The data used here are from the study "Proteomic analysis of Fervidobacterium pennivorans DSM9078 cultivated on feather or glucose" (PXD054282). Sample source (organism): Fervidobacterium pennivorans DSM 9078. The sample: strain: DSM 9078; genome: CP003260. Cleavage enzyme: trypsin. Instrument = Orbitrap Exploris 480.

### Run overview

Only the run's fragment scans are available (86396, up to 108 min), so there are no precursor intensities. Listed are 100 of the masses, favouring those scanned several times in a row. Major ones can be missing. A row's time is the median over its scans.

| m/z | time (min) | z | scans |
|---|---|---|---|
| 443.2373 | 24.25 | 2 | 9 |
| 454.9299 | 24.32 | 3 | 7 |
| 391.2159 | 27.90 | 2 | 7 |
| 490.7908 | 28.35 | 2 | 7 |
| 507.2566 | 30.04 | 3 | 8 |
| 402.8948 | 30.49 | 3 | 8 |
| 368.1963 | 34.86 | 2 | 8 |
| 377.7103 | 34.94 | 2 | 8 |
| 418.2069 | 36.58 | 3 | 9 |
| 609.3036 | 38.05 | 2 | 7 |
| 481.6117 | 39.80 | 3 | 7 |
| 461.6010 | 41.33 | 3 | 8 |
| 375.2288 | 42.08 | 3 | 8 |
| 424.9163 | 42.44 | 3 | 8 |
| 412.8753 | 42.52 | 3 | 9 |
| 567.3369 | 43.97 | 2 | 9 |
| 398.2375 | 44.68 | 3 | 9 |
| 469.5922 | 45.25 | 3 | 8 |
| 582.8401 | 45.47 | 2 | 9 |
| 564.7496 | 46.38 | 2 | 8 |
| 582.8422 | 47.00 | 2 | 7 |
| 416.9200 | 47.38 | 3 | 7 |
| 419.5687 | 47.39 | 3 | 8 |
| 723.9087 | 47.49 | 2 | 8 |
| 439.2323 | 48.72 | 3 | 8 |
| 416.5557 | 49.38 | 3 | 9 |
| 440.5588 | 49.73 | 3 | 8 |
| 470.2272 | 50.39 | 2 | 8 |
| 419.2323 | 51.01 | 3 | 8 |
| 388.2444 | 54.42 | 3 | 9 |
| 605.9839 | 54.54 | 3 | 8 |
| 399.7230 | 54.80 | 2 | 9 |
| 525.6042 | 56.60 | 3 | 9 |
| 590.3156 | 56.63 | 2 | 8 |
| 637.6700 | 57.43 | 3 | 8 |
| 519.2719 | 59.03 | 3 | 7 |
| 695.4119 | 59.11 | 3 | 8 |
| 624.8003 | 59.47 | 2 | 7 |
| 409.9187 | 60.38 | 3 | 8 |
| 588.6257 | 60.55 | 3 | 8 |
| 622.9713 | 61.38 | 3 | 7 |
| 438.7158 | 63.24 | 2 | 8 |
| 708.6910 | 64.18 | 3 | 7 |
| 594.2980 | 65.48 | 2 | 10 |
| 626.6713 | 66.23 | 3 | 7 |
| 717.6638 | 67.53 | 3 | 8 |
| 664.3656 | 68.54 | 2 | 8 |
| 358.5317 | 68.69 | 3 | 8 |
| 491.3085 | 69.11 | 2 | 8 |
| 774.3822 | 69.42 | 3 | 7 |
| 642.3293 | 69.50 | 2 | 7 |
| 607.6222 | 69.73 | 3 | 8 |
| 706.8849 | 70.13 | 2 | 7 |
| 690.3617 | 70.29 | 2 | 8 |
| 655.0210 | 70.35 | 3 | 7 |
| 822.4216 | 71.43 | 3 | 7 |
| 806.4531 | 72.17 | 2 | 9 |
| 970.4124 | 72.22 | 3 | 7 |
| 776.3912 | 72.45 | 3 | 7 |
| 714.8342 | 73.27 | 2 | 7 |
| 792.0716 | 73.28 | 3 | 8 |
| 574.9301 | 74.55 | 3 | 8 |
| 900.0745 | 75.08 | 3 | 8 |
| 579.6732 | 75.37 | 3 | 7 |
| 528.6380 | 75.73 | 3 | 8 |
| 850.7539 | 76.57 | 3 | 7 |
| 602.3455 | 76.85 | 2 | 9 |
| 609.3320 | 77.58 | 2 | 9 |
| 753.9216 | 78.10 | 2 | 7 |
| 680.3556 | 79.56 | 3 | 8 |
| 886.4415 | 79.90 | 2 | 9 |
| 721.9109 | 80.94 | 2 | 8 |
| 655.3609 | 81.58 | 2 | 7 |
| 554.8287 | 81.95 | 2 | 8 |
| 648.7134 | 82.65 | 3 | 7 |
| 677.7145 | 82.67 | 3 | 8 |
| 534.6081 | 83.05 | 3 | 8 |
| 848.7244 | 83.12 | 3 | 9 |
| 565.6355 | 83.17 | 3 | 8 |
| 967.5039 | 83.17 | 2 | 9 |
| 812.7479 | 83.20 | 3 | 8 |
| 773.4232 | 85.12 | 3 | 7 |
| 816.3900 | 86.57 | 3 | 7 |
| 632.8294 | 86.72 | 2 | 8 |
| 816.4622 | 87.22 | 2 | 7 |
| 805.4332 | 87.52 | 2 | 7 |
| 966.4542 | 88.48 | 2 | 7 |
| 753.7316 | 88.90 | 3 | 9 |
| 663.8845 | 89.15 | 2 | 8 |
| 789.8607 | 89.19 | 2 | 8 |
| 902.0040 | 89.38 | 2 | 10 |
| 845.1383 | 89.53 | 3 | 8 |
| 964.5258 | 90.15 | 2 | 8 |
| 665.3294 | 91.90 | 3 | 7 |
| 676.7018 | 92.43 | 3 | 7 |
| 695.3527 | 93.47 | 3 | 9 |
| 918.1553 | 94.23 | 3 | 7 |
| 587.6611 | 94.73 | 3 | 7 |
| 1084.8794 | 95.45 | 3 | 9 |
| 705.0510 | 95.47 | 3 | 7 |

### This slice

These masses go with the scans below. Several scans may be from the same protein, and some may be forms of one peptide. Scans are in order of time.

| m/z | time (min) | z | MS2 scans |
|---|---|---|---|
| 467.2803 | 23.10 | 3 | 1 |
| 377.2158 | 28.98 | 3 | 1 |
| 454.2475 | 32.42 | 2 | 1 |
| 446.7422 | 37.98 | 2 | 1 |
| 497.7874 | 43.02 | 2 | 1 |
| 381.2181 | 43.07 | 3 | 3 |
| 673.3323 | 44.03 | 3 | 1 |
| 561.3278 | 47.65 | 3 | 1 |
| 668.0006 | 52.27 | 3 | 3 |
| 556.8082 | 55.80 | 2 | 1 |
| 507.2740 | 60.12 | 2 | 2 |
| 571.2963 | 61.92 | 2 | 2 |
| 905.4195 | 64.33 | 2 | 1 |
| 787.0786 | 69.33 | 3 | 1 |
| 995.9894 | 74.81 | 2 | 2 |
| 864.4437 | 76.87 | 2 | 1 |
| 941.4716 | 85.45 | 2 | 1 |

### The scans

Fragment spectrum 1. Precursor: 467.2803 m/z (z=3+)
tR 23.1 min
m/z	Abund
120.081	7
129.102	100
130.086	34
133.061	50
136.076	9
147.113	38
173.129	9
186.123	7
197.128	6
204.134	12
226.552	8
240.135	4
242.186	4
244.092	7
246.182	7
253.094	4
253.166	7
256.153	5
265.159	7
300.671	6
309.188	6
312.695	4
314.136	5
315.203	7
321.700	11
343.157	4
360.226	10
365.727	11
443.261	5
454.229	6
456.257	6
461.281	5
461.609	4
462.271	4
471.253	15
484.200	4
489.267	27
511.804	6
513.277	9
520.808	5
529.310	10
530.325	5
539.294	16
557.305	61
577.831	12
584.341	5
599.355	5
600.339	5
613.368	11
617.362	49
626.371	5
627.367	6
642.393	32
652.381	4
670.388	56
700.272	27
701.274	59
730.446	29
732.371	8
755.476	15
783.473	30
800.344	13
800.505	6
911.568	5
Peptide matches:
1. LREGTILKENVK: 0.99
From: Bifunctional protein GlmU (glmU, H9UBV2)
Ions assigned: y1-H2O 129.102 | y1-NH3 130.086 | y1 147.113 | int(LK) 242.186 | int(EN) 244.092 | y2 246.182 | b2-NH3 253.166 | y5-NH3(2+) 300.671 | y5(2+) 309.188 | y3 360.226 | y6(2+) 365.727 | b4 456.257 | precursor-H2O(3+) 461.281 | precursor-NH3(3+) 461.609 | y4-H2O 471.253 | y4 489.267 | b9-H2O(2+) 511.804 | b9(2+) 520.808 | a5 529.310 | b5-H2O 539.294 | b5 557.305 | b10(2+) 577.831 | y5-H2O 599.355 | y5-NH3 600.339 | y5 617.362 | b11(2+) 627.367 | a6 642.393 | b6-H2O 652.381 | b6 670.388 | y6 730.446 | a7 755.476 | b7 783.473 | b8 911.568

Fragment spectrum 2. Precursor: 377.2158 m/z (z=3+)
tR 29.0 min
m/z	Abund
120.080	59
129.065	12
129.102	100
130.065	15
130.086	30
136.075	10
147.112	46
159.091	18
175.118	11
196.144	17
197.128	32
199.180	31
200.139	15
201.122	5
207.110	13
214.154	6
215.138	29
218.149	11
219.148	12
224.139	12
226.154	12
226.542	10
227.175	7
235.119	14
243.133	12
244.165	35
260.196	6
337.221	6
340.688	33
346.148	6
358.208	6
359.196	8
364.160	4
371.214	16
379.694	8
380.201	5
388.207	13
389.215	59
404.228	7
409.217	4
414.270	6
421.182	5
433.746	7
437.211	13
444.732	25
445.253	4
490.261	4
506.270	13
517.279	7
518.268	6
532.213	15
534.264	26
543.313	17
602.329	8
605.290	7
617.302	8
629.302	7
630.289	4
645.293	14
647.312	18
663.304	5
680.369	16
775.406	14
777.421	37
Peptide matches:
1. QIIKENWAK: 0.99
From: Bifunctional protein GlmU (glmU, H9UBV2)
Ions assigned: y1-H2O 129.102 | y1-NH3 130.086 | y1 147.112 | imm W 159.091 | y2-H2O 200.139 | y2-NH3 201.122 | a2 214.154 | y2 218.149 | b2-H2O 224.139 | b3-H2O 337.221 | precursor-H2O(3+) 371.214 | y6-NH3(2+) 379.694 | y6(2+) 388.207 | y3 404.228 | y4 518.268 | y5-H2O 629.302 | y5-NH3 630.289 | y5 647.312 | y6 775.406

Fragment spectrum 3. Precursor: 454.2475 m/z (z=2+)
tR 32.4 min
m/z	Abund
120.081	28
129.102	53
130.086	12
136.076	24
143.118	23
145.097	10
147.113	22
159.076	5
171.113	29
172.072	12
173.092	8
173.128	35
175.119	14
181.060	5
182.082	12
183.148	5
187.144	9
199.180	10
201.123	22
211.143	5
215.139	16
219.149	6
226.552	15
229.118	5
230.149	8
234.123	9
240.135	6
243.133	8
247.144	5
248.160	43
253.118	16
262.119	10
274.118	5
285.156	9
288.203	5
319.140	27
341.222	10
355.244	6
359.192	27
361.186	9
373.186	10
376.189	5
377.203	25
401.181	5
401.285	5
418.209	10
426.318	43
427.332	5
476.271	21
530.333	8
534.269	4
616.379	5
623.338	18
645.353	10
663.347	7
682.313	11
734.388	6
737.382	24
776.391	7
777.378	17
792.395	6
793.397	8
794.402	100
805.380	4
Peptide matches:
1. IGNFVETK: 0.99
From: Bifunctional protein GlmU (glmU, H9UBV2)
Ions assigned: imm F 120.081 | y1-H2O 129.102 | y1-NH3 130.086 | a2 143.118 | y1 147.113 | b2 171.113 | int(GN) 172.072 | int(VE-CO) 201.123 | int(FV-CO) 219.149 | int(VE) 229.118 | y2-H2O 230.149 | int(NF-CO) 234.123 | int(FV) 247.144 | y2 248.160 | int(NF) 262.119 | b3 285.156 | int(GNF) 319.140 | y3-H2O 359.192 | int(NFV) 361.186 | int(FVE) 376.189 | y3 377.203 | int(GNFV) 418.209 | y4 476.271 | y5 623.338 | y6 737.382 | y7-H2O 776.391 | y7-NH3 777.378 | y7 794.402

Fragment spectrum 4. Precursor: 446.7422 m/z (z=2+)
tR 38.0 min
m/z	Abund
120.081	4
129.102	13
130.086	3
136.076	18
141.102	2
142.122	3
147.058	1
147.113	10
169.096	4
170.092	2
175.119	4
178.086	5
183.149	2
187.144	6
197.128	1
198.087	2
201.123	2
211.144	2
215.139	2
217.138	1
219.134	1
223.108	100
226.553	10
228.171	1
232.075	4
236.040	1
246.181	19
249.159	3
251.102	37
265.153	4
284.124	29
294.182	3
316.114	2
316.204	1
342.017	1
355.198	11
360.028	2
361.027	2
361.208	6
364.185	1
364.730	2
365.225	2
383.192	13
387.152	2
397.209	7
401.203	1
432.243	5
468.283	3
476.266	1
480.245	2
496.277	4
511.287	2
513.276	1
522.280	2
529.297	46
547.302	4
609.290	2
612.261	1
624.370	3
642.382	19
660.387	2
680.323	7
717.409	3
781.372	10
Peptide matches:
1. SYLPADVK: 0.99
From: Bifunctional protein GlmU (glmU, H9UBV2)
Ions assigned: y1-H2O 129.102 | y1-NH3 130.086 | imm Y 136.076 | int(PA-CO) 141.102 | y1 147.113 | int(PA) 169.096 | int(LP-CO) 183.149 | int(LP) 211.144 | a2 223.108 | y2-H2O 228.171 | y2 246.181 | b2 251.102 | y5(2+) 265.153 | int(PAD) 284.124 | y3 361.208 | b3 364.185 | int(PADV) 383.192 | int(LPAD) 397.209 | y4 432.243 | y5-H2O 511.287 | y5 529.297 | y6-H2O 624.370 | y6 642.382
Further peaks fit a co-eluting peptide: ITAEDAFK [z=2] - b2 215.139 | y2 294.182 | y4 480.245 | y5 609.290 | y6 680.323 | y7 781.372

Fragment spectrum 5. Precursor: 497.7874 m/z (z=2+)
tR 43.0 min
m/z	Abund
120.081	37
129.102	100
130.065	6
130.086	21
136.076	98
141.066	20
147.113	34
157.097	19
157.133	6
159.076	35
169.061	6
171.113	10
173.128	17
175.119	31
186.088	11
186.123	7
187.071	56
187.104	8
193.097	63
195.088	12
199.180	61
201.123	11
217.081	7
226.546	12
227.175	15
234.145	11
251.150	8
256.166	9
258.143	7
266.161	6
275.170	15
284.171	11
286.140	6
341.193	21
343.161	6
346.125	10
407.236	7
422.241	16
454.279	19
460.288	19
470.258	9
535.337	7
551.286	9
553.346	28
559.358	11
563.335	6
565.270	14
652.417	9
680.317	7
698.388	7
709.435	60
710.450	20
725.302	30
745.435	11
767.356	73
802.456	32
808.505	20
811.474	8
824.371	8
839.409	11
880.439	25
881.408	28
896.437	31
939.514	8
Peptide matches:
1. GEVGVVIGHK: 0.99
From: Bifunctional protein GlmU (glmU, H9UBV2)
Ions assigned: y1-H2O 129.102 | y1-NH3 130.086 | y1 147.113 | a2 159.076 | b2-H2O 169.061 | b2 187.071 | int(VGV) 256.166 | a3 258.143 | y2-H2O 266.161 | y2 284.171 | b3 286.140 | y3 341.193 | b4 343.161 | y4 454.279 | y5 553.346 | y6 652.417 | y7 709.435 | y8 808.505

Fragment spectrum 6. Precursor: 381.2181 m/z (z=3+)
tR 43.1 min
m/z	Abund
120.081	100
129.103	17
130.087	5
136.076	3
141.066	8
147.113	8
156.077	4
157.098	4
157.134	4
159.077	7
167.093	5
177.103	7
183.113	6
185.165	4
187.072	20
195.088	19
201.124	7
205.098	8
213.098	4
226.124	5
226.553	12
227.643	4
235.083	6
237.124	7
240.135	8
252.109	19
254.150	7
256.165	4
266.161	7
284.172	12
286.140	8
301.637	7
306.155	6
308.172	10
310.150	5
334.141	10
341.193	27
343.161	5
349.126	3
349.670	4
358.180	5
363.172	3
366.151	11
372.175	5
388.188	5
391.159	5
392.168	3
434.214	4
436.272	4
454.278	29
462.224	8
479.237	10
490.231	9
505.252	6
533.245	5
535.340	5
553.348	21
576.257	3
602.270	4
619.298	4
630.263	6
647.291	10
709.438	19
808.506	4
Against scan 5, this peptide measures about 147.07 Da heavier. Shared peaks include scan 5's y1, y2, y3, y4, y5, y7 and y8. Moved by the same mass: that scan's b2 to 334.141 (b3 here), b4 to 490.231 (b5 here).
Peptide matches:
1. FGEVGVVIGHK: 0.99
From: Bifunctional protein GlmU (glmU, H9UBV2)
Ions assigned: imm F 120.081 | y1-H2O 129.103 | y1-NH3 130.087 | y1 147.113 | int(VG) 157.098 | int(GE-CO) 159.077 | int(GH-CO) 167.093 | a2 177.103 | int(GE) 187.072 | int(GH) 195.088 | b2 205.098 | y4(2+) 227.643 | int(VGV) 256.165 | y2-H2O 266.161 | y2 284.172 | int(GEV) 286.140 | int(IGH) 308.172 | b3 334.141 | y3 341.193 | int(GEVG) 343.161 | y4 454.278 | b5 490.231 | y5 553.348 | y7 709.438 | y8 808.506

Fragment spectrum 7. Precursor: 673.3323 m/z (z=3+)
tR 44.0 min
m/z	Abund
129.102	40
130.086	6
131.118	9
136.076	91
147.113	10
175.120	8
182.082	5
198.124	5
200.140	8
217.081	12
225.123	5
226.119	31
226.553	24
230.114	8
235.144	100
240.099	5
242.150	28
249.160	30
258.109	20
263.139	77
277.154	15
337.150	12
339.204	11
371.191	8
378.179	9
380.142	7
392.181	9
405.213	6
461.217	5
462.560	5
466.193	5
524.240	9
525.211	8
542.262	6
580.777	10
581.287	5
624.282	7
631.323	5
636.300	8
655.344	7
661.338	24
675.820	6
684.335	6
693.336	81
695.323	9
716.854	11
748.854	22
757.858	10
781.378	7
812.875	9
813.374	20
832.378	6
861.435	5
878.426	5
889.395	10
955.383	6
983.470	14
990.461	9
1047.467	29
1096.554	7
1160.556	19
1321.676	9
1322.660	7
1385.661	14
Peptide matches:
1. VYIQEPQLGTGHAVM(+15.99)C(+57.02)AK: 0.99
From: Bifunctional protein GlmU (glmU, H9UBV2)
Ions assigned: y1-H2O 129.102 | y1-NH3 130.086 | imm Y 136.076 | y1 147.113 | int(PQ-CO) 198.124 | y2-H2O 200.140 | int(PQ) 226.119 | int(QE-CO) 230.114 | a2 235.144 | int(QE-H2O) 240.099 | int(IQ) 242.150 | int(YI-CO) 249.160 | int(QE) 258.109 | b2 263.139 | int(YI) 277.154 | int(PQL) 339.204 | int(IQE) 371.191 | y3 378.179 | int(YIQ) 405.213 | y4-CH4SO 461.217 | y10(2+) 524.240 | y4 525.211 | y11(2+) 580.777 | y5 624.282 | y6-CH4SO 631.323 | y12-NH3(2+) 636.300 | y13-CH4SO(2+) 661.338 | y13-H2O(2+) 684.335 | y13(2+) 693.336 | y6 695.323 | y14-H2O(2+) 748.854 | y14(2+) 757.858 | y15-H2O(2+) 812.875 | y15-NH3(2+) 813.374 | y7 832.378 | y16(2+) 878.426 | y8 889.395 | y10-CH4SO 983.470 | y9 990.461 | y10 1047.467 | y11-CH4SO 1096.554 | y11 1160.556 | y13 1385.661

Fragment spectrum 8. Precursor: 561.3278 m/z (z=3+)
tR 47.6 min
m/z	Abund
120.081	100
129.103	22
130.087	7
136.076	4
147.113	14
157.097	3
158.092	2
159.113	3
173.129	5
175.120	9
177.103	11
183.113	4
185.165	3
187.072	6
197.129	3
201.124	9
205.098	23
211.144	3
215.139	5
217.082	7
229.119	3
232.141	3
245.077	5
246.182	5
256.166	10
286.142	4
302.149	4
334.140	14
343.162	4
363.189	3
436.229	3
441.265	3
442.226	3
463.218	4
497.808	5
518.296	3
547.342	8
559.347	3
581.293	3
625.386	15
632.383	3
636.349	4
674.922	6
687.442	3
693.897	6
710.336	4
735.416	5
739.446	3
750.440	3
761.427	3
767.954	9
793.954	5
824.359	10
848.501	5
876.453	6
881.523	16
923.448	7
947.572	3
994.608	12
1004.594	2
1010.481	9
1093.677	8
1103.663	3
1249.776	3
Relative to scan 6, this peptide measures about 540.33 Da heavier. Shared peaks include scan 6's b2, b3 and y1. Moved by the same mass, divided by the ion's charge: that scan's y3 to 881.523 (y8 here), y4 to 994.608 (y9 here), y4(2+) to 497.808 (y9(2+) here), y5 to 1093.677 (y10 here), y7 to 1249.776 (y12 here).
Peptide matches:
1. FGEVGVVIGHKAEIVK: 0.99
From: Bifunctional protein GlmU (glmU, H9UBV2)
Ions assigned: imm F 120.081 | y1-H2O 129.103 | y1-NH3 130.087 | y1 147.113 | int(VG) 157.097 | a2 177.103 | int(GE) 187.072 | int(EV-CO) 201.124 | b2 205.098 | int(EV) 229.119 | y2 246.182 | int(VGV) 256.166 | int(GEV) 286.142 | b3 334.140 | int(GEVG) 343.162 | y8(2+) 441.265 | y9(2+) 497.808 | y10(2+) 547.342 | y5 559.347 | y12(2+) 625.386 | y13(2+) 674.922 | y6 687.442 | y14(2+) 739.446 | y15(2+) 767.954 | y8 881.523 | y9 994.608 | y10 1093.677 | y12 1249.776

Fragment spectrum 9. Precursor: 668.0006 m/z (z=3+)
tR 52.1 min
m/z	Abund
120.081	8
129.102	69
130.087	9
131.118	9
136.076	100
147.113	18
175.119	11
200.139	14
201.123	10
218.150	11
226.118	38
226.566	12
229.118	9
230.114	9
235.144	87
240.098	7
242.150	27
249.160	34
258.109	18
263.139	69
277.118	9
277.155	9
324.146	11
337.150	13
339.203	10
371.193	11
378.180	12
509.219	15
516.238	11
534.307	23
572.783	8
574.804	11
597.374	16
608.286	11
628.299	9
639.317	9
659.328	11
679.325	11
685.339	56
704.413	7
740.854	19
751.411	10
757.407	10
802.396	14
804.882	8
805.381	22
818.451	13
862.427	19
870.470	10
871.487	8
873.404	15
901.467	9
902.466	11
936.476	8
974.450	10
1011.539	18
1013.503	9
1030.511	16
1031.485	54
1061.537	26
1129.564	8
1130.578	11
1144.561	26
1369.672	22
Compared with scan 7, this peptide measures about 16.00 Da lighter. Recurring here: that scan's b2, y1 and y3. Moved by the same mass: scan 7's y4 to 509.219, y5 to 608.286, y6 to 679.325, y8 to 873.404, y9 to 974.450.
Peptide matches:
1. VYIQEPQLGTGHAVMC(+57.02)AK: 0.99
From: Bifunctional protein GlmU (glmU, H9UBV2)
Ions assigned: y1-H2O 129.102 | y1-NH3 130.087 | imm Y 136.076 | y1 147.113 | y2-H2O 200.139 | y2-NH3 201.123 | y2 218.150 | int(PQ) 226.118 | int(QE-CO) 230.114 | a2 235.144 | int(QE-H2O) 240.098 | int(IQ) 242.150 | int(YI-CO) 249.160 | int(QE) 258.109 | b2 263.139 | int(YI) 277.155 | int(PQL) 339.203 | int(IQE) 371.193 | y3 378.180 | y4 509.219 | y10(2+) 516.238 | y11(2+) 572.783 | y5 608.286 | y12-NH3(2+) 628.299 | y6 679.325 | y13(2+) 685.339 | y14-H2O(2+) 740.854 | y15-H2O(2+) 804.882 | y15-NH3(2+) 805.381 | y8 873.404 | y9 974.450 | y10 1031.485 | y11 1144.561 | y13 1369.672
Further peaks fit a co-eluting peptide: KIDITADIVEVNGRPC(+57.02)AK [z=3] - b7 757.407 | y7 802.396 | y8 901.467 | y9 1030.511

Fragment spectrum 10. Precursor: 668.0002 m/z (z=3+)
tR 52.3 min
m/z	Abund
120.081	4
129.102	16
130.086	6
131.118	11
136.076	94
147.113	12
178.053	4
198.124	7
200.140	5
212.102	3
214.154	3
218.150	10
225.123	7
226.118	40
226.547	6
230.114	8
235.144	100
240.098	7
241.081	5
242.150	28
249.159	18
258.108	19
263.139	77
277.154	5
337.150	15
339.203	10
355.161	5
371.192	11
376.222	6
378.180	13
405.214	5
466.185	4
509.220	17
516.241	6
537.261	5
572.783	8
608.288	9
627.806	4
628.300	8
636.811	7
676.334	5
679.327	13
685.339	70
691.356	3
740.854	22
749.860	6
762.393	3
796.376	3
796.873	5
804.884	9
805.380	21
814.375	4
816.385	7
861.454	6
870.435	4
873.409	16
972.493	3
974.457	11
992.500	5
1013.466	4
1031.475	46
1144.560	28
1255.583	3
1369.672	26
The same precursor as scan 9 and at about the same time. The peaks in common include scan 9's y8, y9, y10, y10(2+), y11, y11(2+), y13 and y13(2+).
Peptide matches:
1. VYIQEPQLGTGHAVMC(+57.02)AK: 0.99
From: Bifunctional protein GlmU (glmU, H9UBV2)
Ions assigned: y1-H2O 129.102 | y1-NH3 130.086 | imm Y 136.076 | y1 147.113 | int(PQ-CO) 198.124 | y2-H2O 200.140 | int(IQ-CO) 214.154 | y2 218.150 | int(PQ) 226.118 | int(QE-CO) 230.114 | a2 235.144 | int(QE-H2O) 240.098 | int(IQ) 242.150 | int(YI-CO) 249.159 | int(QE) 258.108 | b2 263.139 | int(YI) 277.154 | int(QEP-H2O) 337.150 | int(PQL) 339.203 | int(QEP) 355.161 | int(IQE) 371.192 | b3 376.222 | y3 378.180 | int(YIQ) 405.214 | y4 509.220 | y10(2+) 516.241 | y11(2+) 572.783 | y5 608.288 | y12-H2O(2+) 627.806 | y12-NH3(2+) 628.300 | y12(2+) 636.811 | y13-H2O(2+) 676.334 | y6 679.327 | y13(2+) 685.339 | y14-H2O(2+) 740.854 | y14(2+) 749.860 | y15-H2O(2+) 804.884 | y15-NH3(2+) 805.380 | y7 816.385 | y16(2+) 870.435 | y8 873.409 | y9 974.457 | y10-H2O 1013.466 | y10 1031.475 | y11 1144.560 | y12-NH3 1255.583 | y13 1369.672

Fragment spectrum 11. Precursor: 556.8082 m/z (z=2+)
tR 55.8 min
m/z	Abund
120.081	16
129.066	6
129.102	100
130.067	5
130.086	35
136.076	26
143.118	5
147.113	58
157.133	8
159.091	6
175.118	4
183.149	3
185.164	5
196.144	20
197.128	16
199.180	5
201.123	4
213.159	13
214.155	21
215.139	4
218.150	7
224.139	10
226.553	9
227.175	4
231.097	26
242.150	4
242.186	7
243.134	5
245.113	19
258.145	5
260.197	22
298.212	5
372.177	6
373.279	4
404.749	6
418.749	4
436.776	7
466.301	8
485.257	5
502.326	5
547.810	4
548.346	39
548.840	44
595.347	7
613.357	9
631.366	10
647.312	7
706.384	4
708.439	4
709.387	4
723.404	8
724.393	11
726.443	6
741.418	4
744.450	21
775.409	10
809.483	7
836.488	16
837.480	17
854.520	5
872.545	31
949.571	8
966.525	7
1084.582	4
Relative to scan 2, this peptide measures about 17.02 Da lighter. The peaks in common include that scan's y1, y2, y5 and y6.
Peptide matches:
1. (-17.03)-QIIKENWAK: 0.99
From: Bifunctional protein GlmU (glmU, H9UBV2)
Ions assigned: y1-H2O 129.102 | y1-NH3 130.086 | y1 147.113 | imm W 159.091 | a2 197.128 | y2-NH3 201.123 | y2 218.150 | b4 466.301 | b5 595.347 | y5 647.312 | b6 709.387 | y6 775.409

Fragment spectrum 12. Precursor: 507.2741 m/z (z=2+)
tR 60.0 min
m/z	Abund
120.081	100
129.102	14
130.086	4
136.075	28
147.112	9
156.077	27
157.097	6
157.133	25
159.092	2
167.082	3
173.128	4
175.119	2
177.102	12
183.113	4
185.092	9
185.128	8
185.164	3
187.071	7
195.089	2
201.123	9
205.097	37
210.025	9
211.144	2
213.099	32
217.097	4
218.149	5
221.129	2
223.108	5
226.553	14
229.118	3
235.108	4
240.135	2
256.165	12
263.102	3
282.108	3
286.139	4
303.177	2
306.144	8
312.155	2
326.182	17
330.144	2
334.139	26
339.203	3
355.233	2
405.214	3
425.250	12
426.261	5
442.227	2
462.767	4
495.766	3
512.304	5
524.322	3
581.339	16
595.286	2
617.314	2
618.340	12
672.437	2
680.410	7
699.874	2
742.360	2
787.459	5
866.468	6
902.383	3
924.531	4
Against scan 6, the neutral mass is about 128.10 Da lighter. Shared peaks include scan 6's b2 and b3. Shifted by that mass: scan 6's y2 to 156.077 (y1 here), y3 to 213.099 (y2 here), y4 to 326.182 (y3 here), y5 to 425.250 (y4 here), y7 to 581.339 (y6 here).
Peptide matches:
1. FGEVGVVIGH: 0.99
From: Bifunctional protein GlmU (glmU, H9UBV2)
Ions assigned: imm F 120.081 | int(VG-CO) 129.102 | y1 156.077 | int(VG) 157.097 | a2 177.102 | int(GE) 187.071 | y2-H2O 195.089 | int(EV-CO) 201.123 | b2 205.097 | y2 213.099 | int(EV) 229.118 | int(VGV) 256.165 | int(GEV) 286.139 | a3 306.144 | y3 326.182 | b3 334.139 | int(VGVV) 355.233 | y4 425.250 | y5 524.322 | y6 581.339 | y7 680.410 | y9 866.468

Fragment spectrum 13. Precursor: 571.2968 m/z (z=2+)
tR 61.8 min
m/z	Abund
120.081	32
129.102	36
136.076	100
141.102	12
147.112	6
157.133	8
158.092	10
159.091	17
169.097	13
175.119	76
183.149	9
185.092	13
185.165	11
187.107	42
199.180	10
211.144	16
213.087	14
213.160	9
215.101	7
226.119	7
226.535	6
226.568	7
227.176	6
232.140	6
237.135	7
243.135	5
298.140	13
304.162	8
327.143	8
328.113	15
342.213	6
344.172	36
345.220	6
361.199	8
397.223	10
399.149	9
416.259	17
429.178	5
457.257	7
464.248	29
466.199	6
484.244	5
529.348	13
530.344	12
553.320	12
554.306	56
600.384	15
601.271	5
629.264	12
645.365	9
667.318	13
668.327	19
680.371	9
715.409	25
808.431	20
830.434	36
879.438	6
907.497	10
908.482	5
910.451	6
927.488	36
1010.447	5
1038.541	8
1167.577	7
Peptide matches:
1. DVPDDALALGR: 0.99
From: Bifunctional protein GlmU (glmU, H9UBV2)
Ions assigned: y1-NH3 158.092 | y1 175.119 | a2 187.107 | b2 215.101 | y2 232.140 | int(PDD) 328.113 | y3 345.220 | int(PDDA) 399.149 | y4 416.259 | y9(2+) 464.248 | y5 529.348 | y6 600.384 | y7 715.409 | y8 830.434 | b9 910.451 | y9 927.488

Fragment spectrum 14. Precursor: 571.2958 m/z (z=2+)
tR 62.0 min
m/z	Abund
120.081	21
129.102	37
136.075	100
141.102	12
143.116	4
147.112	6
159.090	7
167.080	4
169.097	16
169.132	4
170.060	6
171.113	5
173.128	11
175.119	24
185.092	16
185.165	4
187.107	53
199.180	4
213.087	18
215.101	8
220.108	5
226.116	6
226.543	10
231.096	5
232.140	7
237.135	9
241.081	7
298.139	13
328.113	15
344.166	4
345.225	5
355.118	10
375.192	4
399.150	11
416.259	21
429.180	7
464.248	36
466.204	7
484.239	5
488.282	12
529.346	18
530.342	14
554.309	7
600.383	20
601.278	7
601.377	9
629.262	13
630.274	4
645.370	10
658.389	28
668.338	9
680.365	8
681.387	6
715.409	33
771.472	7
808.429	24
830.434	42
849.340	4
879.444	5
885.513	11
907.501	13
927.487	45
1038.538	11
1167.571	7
Same precursor as scan 13 and at about the same time. Shared peaks include scan 13's y3, y4, y5, y6, y7, y8, y9 and y9(2+).
Peptide matches:
1. DVPDDALALGR: 0.99
From: Bifunctional protein GlmU (glmU, H9UBV2)
Ions assigned: y1 175.119 | a2 187.107 | b2 215.101 | y2 232.140 | int(PDD) 328.113 | y3 345.225 | int(PDDA) 399.150 | y4 416.259 | y9(2+) 464.248 | y5 529.346 | y6 600.383 | y7 715.409 | y8 830.434 | y9 927.487

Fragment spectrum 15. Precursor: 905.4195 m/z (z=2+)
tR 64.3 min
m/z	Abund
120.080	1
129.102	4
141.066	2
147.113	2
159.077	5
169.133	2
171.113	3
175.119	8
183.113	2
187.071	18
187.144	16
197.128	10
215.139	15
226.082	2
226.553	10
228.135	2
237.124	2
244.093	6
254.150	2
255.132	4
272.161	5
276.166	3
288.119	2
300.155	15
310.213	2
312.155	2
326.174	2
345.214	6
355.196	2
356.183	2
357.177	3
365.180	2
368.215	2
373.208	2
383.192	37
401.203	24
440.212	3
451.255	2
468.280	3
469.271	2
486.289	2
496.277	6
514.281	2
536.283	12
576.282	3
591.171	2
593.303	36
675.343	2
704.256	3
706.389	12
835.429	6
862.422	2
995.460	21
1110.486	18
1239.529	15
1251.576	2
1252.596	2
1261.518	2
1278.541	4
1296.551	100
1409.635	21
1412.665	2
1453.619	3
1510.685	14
Peptide matches:
1. GEITIGEDC(+57.02)EIGPYTR: 0.99
From: Bifunctional protein GlmU (glmU, H9UBV2)
Ions assigned: a2 159.077 | int(IG) 171.113 | y1 175.119 | b2 187.071 | int(IT-CO) 187.144 | int(IT-H2O) 197.128 | int(IT) 215.139 | a3 272.161 | y2 276.166 | b3 300.155 | a4 373.208 | b4-H2O 383.192 | b4 401.203 | a5 486.289 | b5-H2O 496.277 | b5 514.281 | y4 536.283 | y5-NH3 576.282 | y5 593.303 | y6 706.389 | y7 835.429 | y8 995.460 | y9 1110.486 | y10 1239.529 | y11-H2O 1278.541 | y11 1296.551 | y12 1409.635 | y13 1510.685

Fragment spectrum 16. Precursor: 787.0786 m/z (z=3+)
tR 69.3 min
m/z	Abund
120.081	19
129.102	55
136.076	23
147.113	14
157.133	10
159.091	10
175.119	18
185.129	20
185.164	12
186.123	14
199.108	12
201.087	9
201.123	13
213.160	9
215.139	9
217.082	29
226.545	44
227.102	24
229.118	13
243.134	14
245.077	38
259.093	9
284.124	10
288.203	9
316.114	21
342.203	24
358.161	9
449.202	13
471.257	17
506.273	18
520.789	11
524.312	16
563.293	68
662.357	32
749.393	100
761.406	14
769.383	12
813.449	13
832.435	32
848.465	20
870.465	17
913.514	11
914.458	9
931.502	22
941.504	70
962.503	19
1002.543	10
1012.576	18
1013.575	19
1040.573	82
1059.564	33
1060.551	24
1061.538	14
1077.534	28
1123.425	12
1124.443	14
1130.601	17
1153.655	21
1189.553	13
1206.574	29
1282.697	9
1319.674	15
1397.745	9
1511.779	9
Peptide matches:
1. VIRSEVEGAVIEDNVSVGPFSR: 0.99
From: Bifunctional protein GlmU (glmU, H9UBV2)
Ions assigned: imm F 120.081 | y1 175.119 | a2 185.164 | int(EV-CO) 201.123 | b2 213.160 | int(IE-CO) 215.139 | int(SE) 217.082 | int(EV) 229.118 | int(IE) 243.134 | int(ED) 245.077 | int(VIE) 342.203 | int(EVE) 358.161 | b9(2+) 471.257 | y4 506.273 | b10(2+) 520.789 | y5 563.293 | y6 662.357 | y7 749.393 | b7 813.449 | y8 848.465 | b8 870.465 | a9 913.514 | b9 941.504 | y9 962.503 | a10 1012.576 | a10 iso1 1013.575 | b10 1040.573 | y10 1077.534 | b11 1153.655 | y11-NH3 1189.553 | y11 1206.574 | b12 1282.697 | y12 1319.674 | b13 1397.745 | b14 1511.779

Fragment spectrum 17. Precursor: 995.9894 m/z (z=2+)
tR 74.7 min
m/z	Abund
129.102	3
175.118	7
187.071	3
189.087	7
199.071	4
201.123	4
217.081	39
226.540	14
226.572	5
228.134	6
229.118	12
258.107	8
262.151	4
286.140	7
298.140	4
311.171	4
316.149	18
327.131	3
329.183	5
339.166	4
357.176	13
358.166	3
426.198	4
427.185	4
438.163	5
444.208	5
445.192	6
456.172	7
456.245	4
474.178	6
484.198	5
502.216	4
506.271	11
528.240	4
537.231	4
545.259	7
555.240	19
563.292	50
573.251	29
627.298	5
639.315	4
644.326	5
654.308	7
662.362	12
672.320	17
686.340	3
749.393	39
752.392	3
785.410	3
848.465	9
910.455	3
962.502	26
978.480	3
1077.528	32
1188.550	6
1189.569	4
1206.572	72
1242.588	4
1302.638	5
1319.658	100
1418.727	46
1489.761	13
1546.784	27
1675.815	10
Against scan 16, the neutral mass is about 368.25 Da lighter. The peaks in common include that scan's y5, y6, y7, y8, y9, y10, y11 and y12. Moved by the same mass: that scan's b7 to 445.192 (b4 here), b8 to 502.216 (b5 here), b9 to 573.251 (b6 here), b10 to 672.320 (b7 here), b11 to 785.410 (b8 here).
Peptide matches:
1. SEVEGAVIEDNVSVGPFSR: 0.99
From: Bifunctional protein GlmU (glmU, H9UBV2)
Ions assigned: y1 175.118 | int(EG) 187.071 | a2 189.087 | b2-H2O 199.071 | int(EV-CO) 201.123 | b2 217.081 | int(GAV) 228.134 | int(EV) 229.118 | int(EGA) 258.107 | y2 262.151 | int(VEG) 286.140 | b3-H2O 298.140 | b3 316.149 | int(VEGA) 357.176 | b4-H2O 427.185 | b4 445.192 | b5-H2O 484.198 | b5 502.216 | y4 506.271 | a6 545.259 | b6-H2O 555.240 | y5 563.292 | b6 573.251 | a7 644.326 | b7-H2O 654.308 | y6 662.362 | b7 672.320 | y7 749.393 | b8 785.410 | y8 848.465 | y9 962.502 | y10 1077.528 | y11 1206.572 | b12 1242.588 | y12-NH3 1302.638 | y12 1319.658 | y13 1418.727 | y14 1489.761 | y15 1546.784 | y16 1675.815

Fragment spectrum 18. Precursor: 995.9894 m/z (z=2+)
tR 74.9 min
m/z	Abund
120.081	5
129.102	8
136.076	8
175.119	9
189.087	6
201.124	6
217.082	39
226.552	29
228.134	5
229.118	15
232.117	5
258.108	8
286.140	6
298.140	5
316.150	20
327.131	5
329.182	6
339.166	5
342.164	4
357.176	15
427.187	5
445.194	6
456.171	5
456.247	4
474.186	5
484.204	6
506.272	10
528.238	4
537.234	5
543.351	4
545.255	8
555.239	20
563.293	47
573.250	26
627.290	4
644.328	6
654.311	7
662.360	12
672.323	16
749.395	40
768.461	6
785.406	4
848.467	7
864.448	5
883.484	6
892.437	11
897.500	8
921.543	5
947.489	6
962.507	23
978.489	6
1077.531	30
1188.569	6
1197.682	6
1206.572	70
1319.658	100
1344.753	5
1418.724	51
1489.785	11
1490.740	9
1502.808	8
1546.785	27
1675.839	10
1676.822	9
The same precursor as scan 17 and at about the same time. Shared peaks include that scan's y8, y9, y10, y11, y12, y13, y15 and y16.
Peptide matches:
1. SEVEGAVIEDNVSVGPFSR: 0.99
From: Bifunctional protein GlmU (glmU, H9UBV2)
Ions assigned: imm F 120.081 | y1 175.119 | a2 189.087 | int(EV-CO) 201.124 | b2 217.082 | int(GAV) 228.134 | int(EV) 229.118 | int(EGA) 258.108 | int(VEG) 286.140 | b3-H2O 298.140 | b3 316.150 | int(VEGA) 357.176 | b4-H2O 427.187 | b4 445.194 | b5-H2O 484.204 | y4 506.272 | a6 545.255 | b6-H2O 555.239 | y5 563.293 | b6 573.250 | a7 644.328 | b7-H2O 654.311 | y6 662.360 | b7 672.323 | y7 749.395 | b8 785.406 | y8 848.467 | y9 962.507 | y10 1077.531 | y11-H2O 1188.569 | y11 1206.572 | y12 1319.658 | y13 1418.724 | y15 1546.785 | y16 1675.839

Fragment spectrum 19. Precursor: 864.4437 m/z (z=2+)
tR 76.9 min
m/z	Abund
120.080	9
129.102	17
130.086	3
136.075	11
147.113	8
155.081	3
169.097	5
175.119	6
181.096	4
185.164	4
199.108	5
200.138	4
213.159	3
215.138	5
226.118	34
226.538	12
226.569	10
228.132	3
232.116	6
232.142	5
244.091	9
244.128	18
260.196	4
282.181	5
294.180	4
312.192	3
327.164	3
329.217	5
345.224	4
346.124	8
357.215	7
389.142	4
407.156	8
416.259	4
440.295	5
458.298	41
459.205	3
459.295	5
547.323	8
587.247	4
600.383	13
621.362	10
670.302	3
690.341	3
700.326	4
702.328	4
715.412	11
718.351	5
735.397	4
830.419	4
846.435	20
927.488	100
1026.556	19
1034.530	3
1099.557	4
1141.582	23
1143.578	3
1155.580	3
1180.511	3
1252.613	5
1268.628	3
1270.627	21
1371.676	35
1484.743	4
Compared with scan 13, the neutral mass is about 586.29 Da heavier. The peaks in common include scan 13's y1, y2, y3, y4, y6, y7 and y9.
Peptide matches:
1. GSVITEDVPDDALALGR: 0.99
From: Bifunctional protein GlmU (glmU, H9UBV2)
Ions assigned: y1 175.119 | int(VI-CO) 185.164 | int(VI) 213.159 | int(IT) 215.138 | b3-H2O 226.118 | y2 232.142 | b3 244.128 | a4 329.217 | y3 345.224 | int(TED) 346.124 | b4 357.215 | y4 416.259 | int(ITED) 459.205 | y6 600.383 | b7 702.328 | y7 715.412 | y9 927.488 | y10 1026.556 | y11 1141.582 | y12-H2O 1252.613 | y12 1270.627 | y13 1371.676 | y14 1484.743

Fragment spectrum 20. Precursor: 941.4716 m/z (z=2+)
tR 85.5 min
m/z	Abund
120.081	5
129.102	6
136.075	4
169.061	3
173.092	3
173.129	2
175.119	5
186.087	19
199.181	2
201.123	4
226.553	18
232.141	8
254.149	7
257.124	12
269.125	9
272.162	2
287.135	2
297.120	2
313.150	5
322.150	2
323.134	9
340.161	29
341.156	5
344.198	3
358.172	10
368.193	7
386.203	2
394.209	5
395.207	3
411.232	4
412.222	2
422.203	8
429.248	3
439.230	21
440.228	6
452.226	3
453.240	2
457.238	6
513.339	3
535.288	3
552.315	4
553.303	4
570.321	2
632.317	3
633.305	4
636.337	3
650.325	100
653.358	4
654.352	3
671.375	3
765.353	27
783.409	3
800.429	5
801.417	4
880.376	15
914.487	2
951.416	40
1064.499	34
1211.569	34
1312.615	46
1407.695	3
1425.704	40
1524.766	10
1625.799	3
Peptide matches:
1. ANATVLTFIADDPTGYGR: 0.99
From: Bifunctional protein GlmU (glmU, H9UBV2)
Ions assigned: imm F 120.081 | imm Y 136.075 | b2-NH3 169.061 | int(AT) 173.092 | int(TV-CO) 173.129 | y1 175.119 | b2 186.087 | int(TV) 201.123 | y2 232.141 | int(ATV-H2O) 254.149 | b3 257.124 | int(NAT-H2O) 269.125 | int(ATV) 272.162 | int(NAT) 287.135 | b4-H2O 340.161 | b4 358.172 | int(NATV) 386.203 | y3 395.207 | a5 429.248 | b5-H2O 439.230 | y4 452.226 | b5 457.238 | b6-H2O 552.315 | b6-NH3 553.303 | b6 570.321 | y6-H2O 632.317 | y6 650.325 | b7-H2O 653.358 | b7-NH3 654.352 | b7 671.375 | y7 765.353 | b8-H2O 800.429 | b8-NH3 801.417 | y8 880.376 | y9 951.416 | y10 1064.499 | y11 1211.569 | y12 1312.615 | y13-H2O 1407.695 | y13 1425.704 | y14 1524.766

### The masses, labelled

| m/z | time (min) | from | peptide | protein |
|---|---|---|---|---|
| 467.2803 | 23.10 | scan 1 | LREGTILKENVK | glmU |
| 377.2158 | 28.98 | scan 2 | QIIKENWAK | glmU |
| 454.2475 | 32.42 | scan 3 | IGNFVETK | glmU |
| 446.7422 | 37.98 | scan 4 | SYLPADVK | glmU |
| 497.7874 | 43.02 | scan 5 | GEVGVVIGHK | glmU |
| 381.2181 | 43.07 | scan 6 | FGEVGVVIGHK | glmU |
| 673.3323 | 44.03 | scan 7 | VYIQEPQLGTGHAVM(+15.99)C(+57.02)AK | glmU |
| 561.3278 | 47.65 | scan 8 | FGEVGVVIGHKAEIVK | glmU |
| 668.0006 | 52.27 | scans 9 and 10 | VYIQEPQLGTGHAVMC(+57.02)AK | glmU |
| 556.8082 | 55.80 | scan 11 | (-17.03)-QIIKENWAK | glmU |
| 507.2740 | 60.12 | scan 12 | FGEVGVVIGH | glmU |
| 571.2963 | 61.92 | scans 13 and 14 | DVPDDALALGR | glmU |
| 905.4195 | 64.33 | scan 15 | GEITIGEDC(+57.02)EIGPYTR | glmU |
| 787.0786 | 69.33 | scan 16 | VIRSEVEGAVIEDNVSVGPFSR | glmU |
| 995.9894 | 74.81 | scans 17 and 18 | SEVEGAVIEDNVSVGPFSR | glmU |
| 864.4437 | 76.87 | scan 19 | GSVITEDVPDDALALGR | glmU |
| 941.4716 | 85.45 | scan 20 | ANATVLTFIADDPTGYGR | glmU |

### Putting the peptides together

- Scans 1, 2, 3, 4, 5, 6, 7, 8, 9, 10, 11, 12, 13, 14, 15, 16, 17, 18, 19 and 20: 15 peptides of Bifunctional protein GlmU (glmU, H9UBV2). These scans cover residues 41-82, 118-135, 271-286, 298-339, 412-428 and 431-439 of its 452 residues.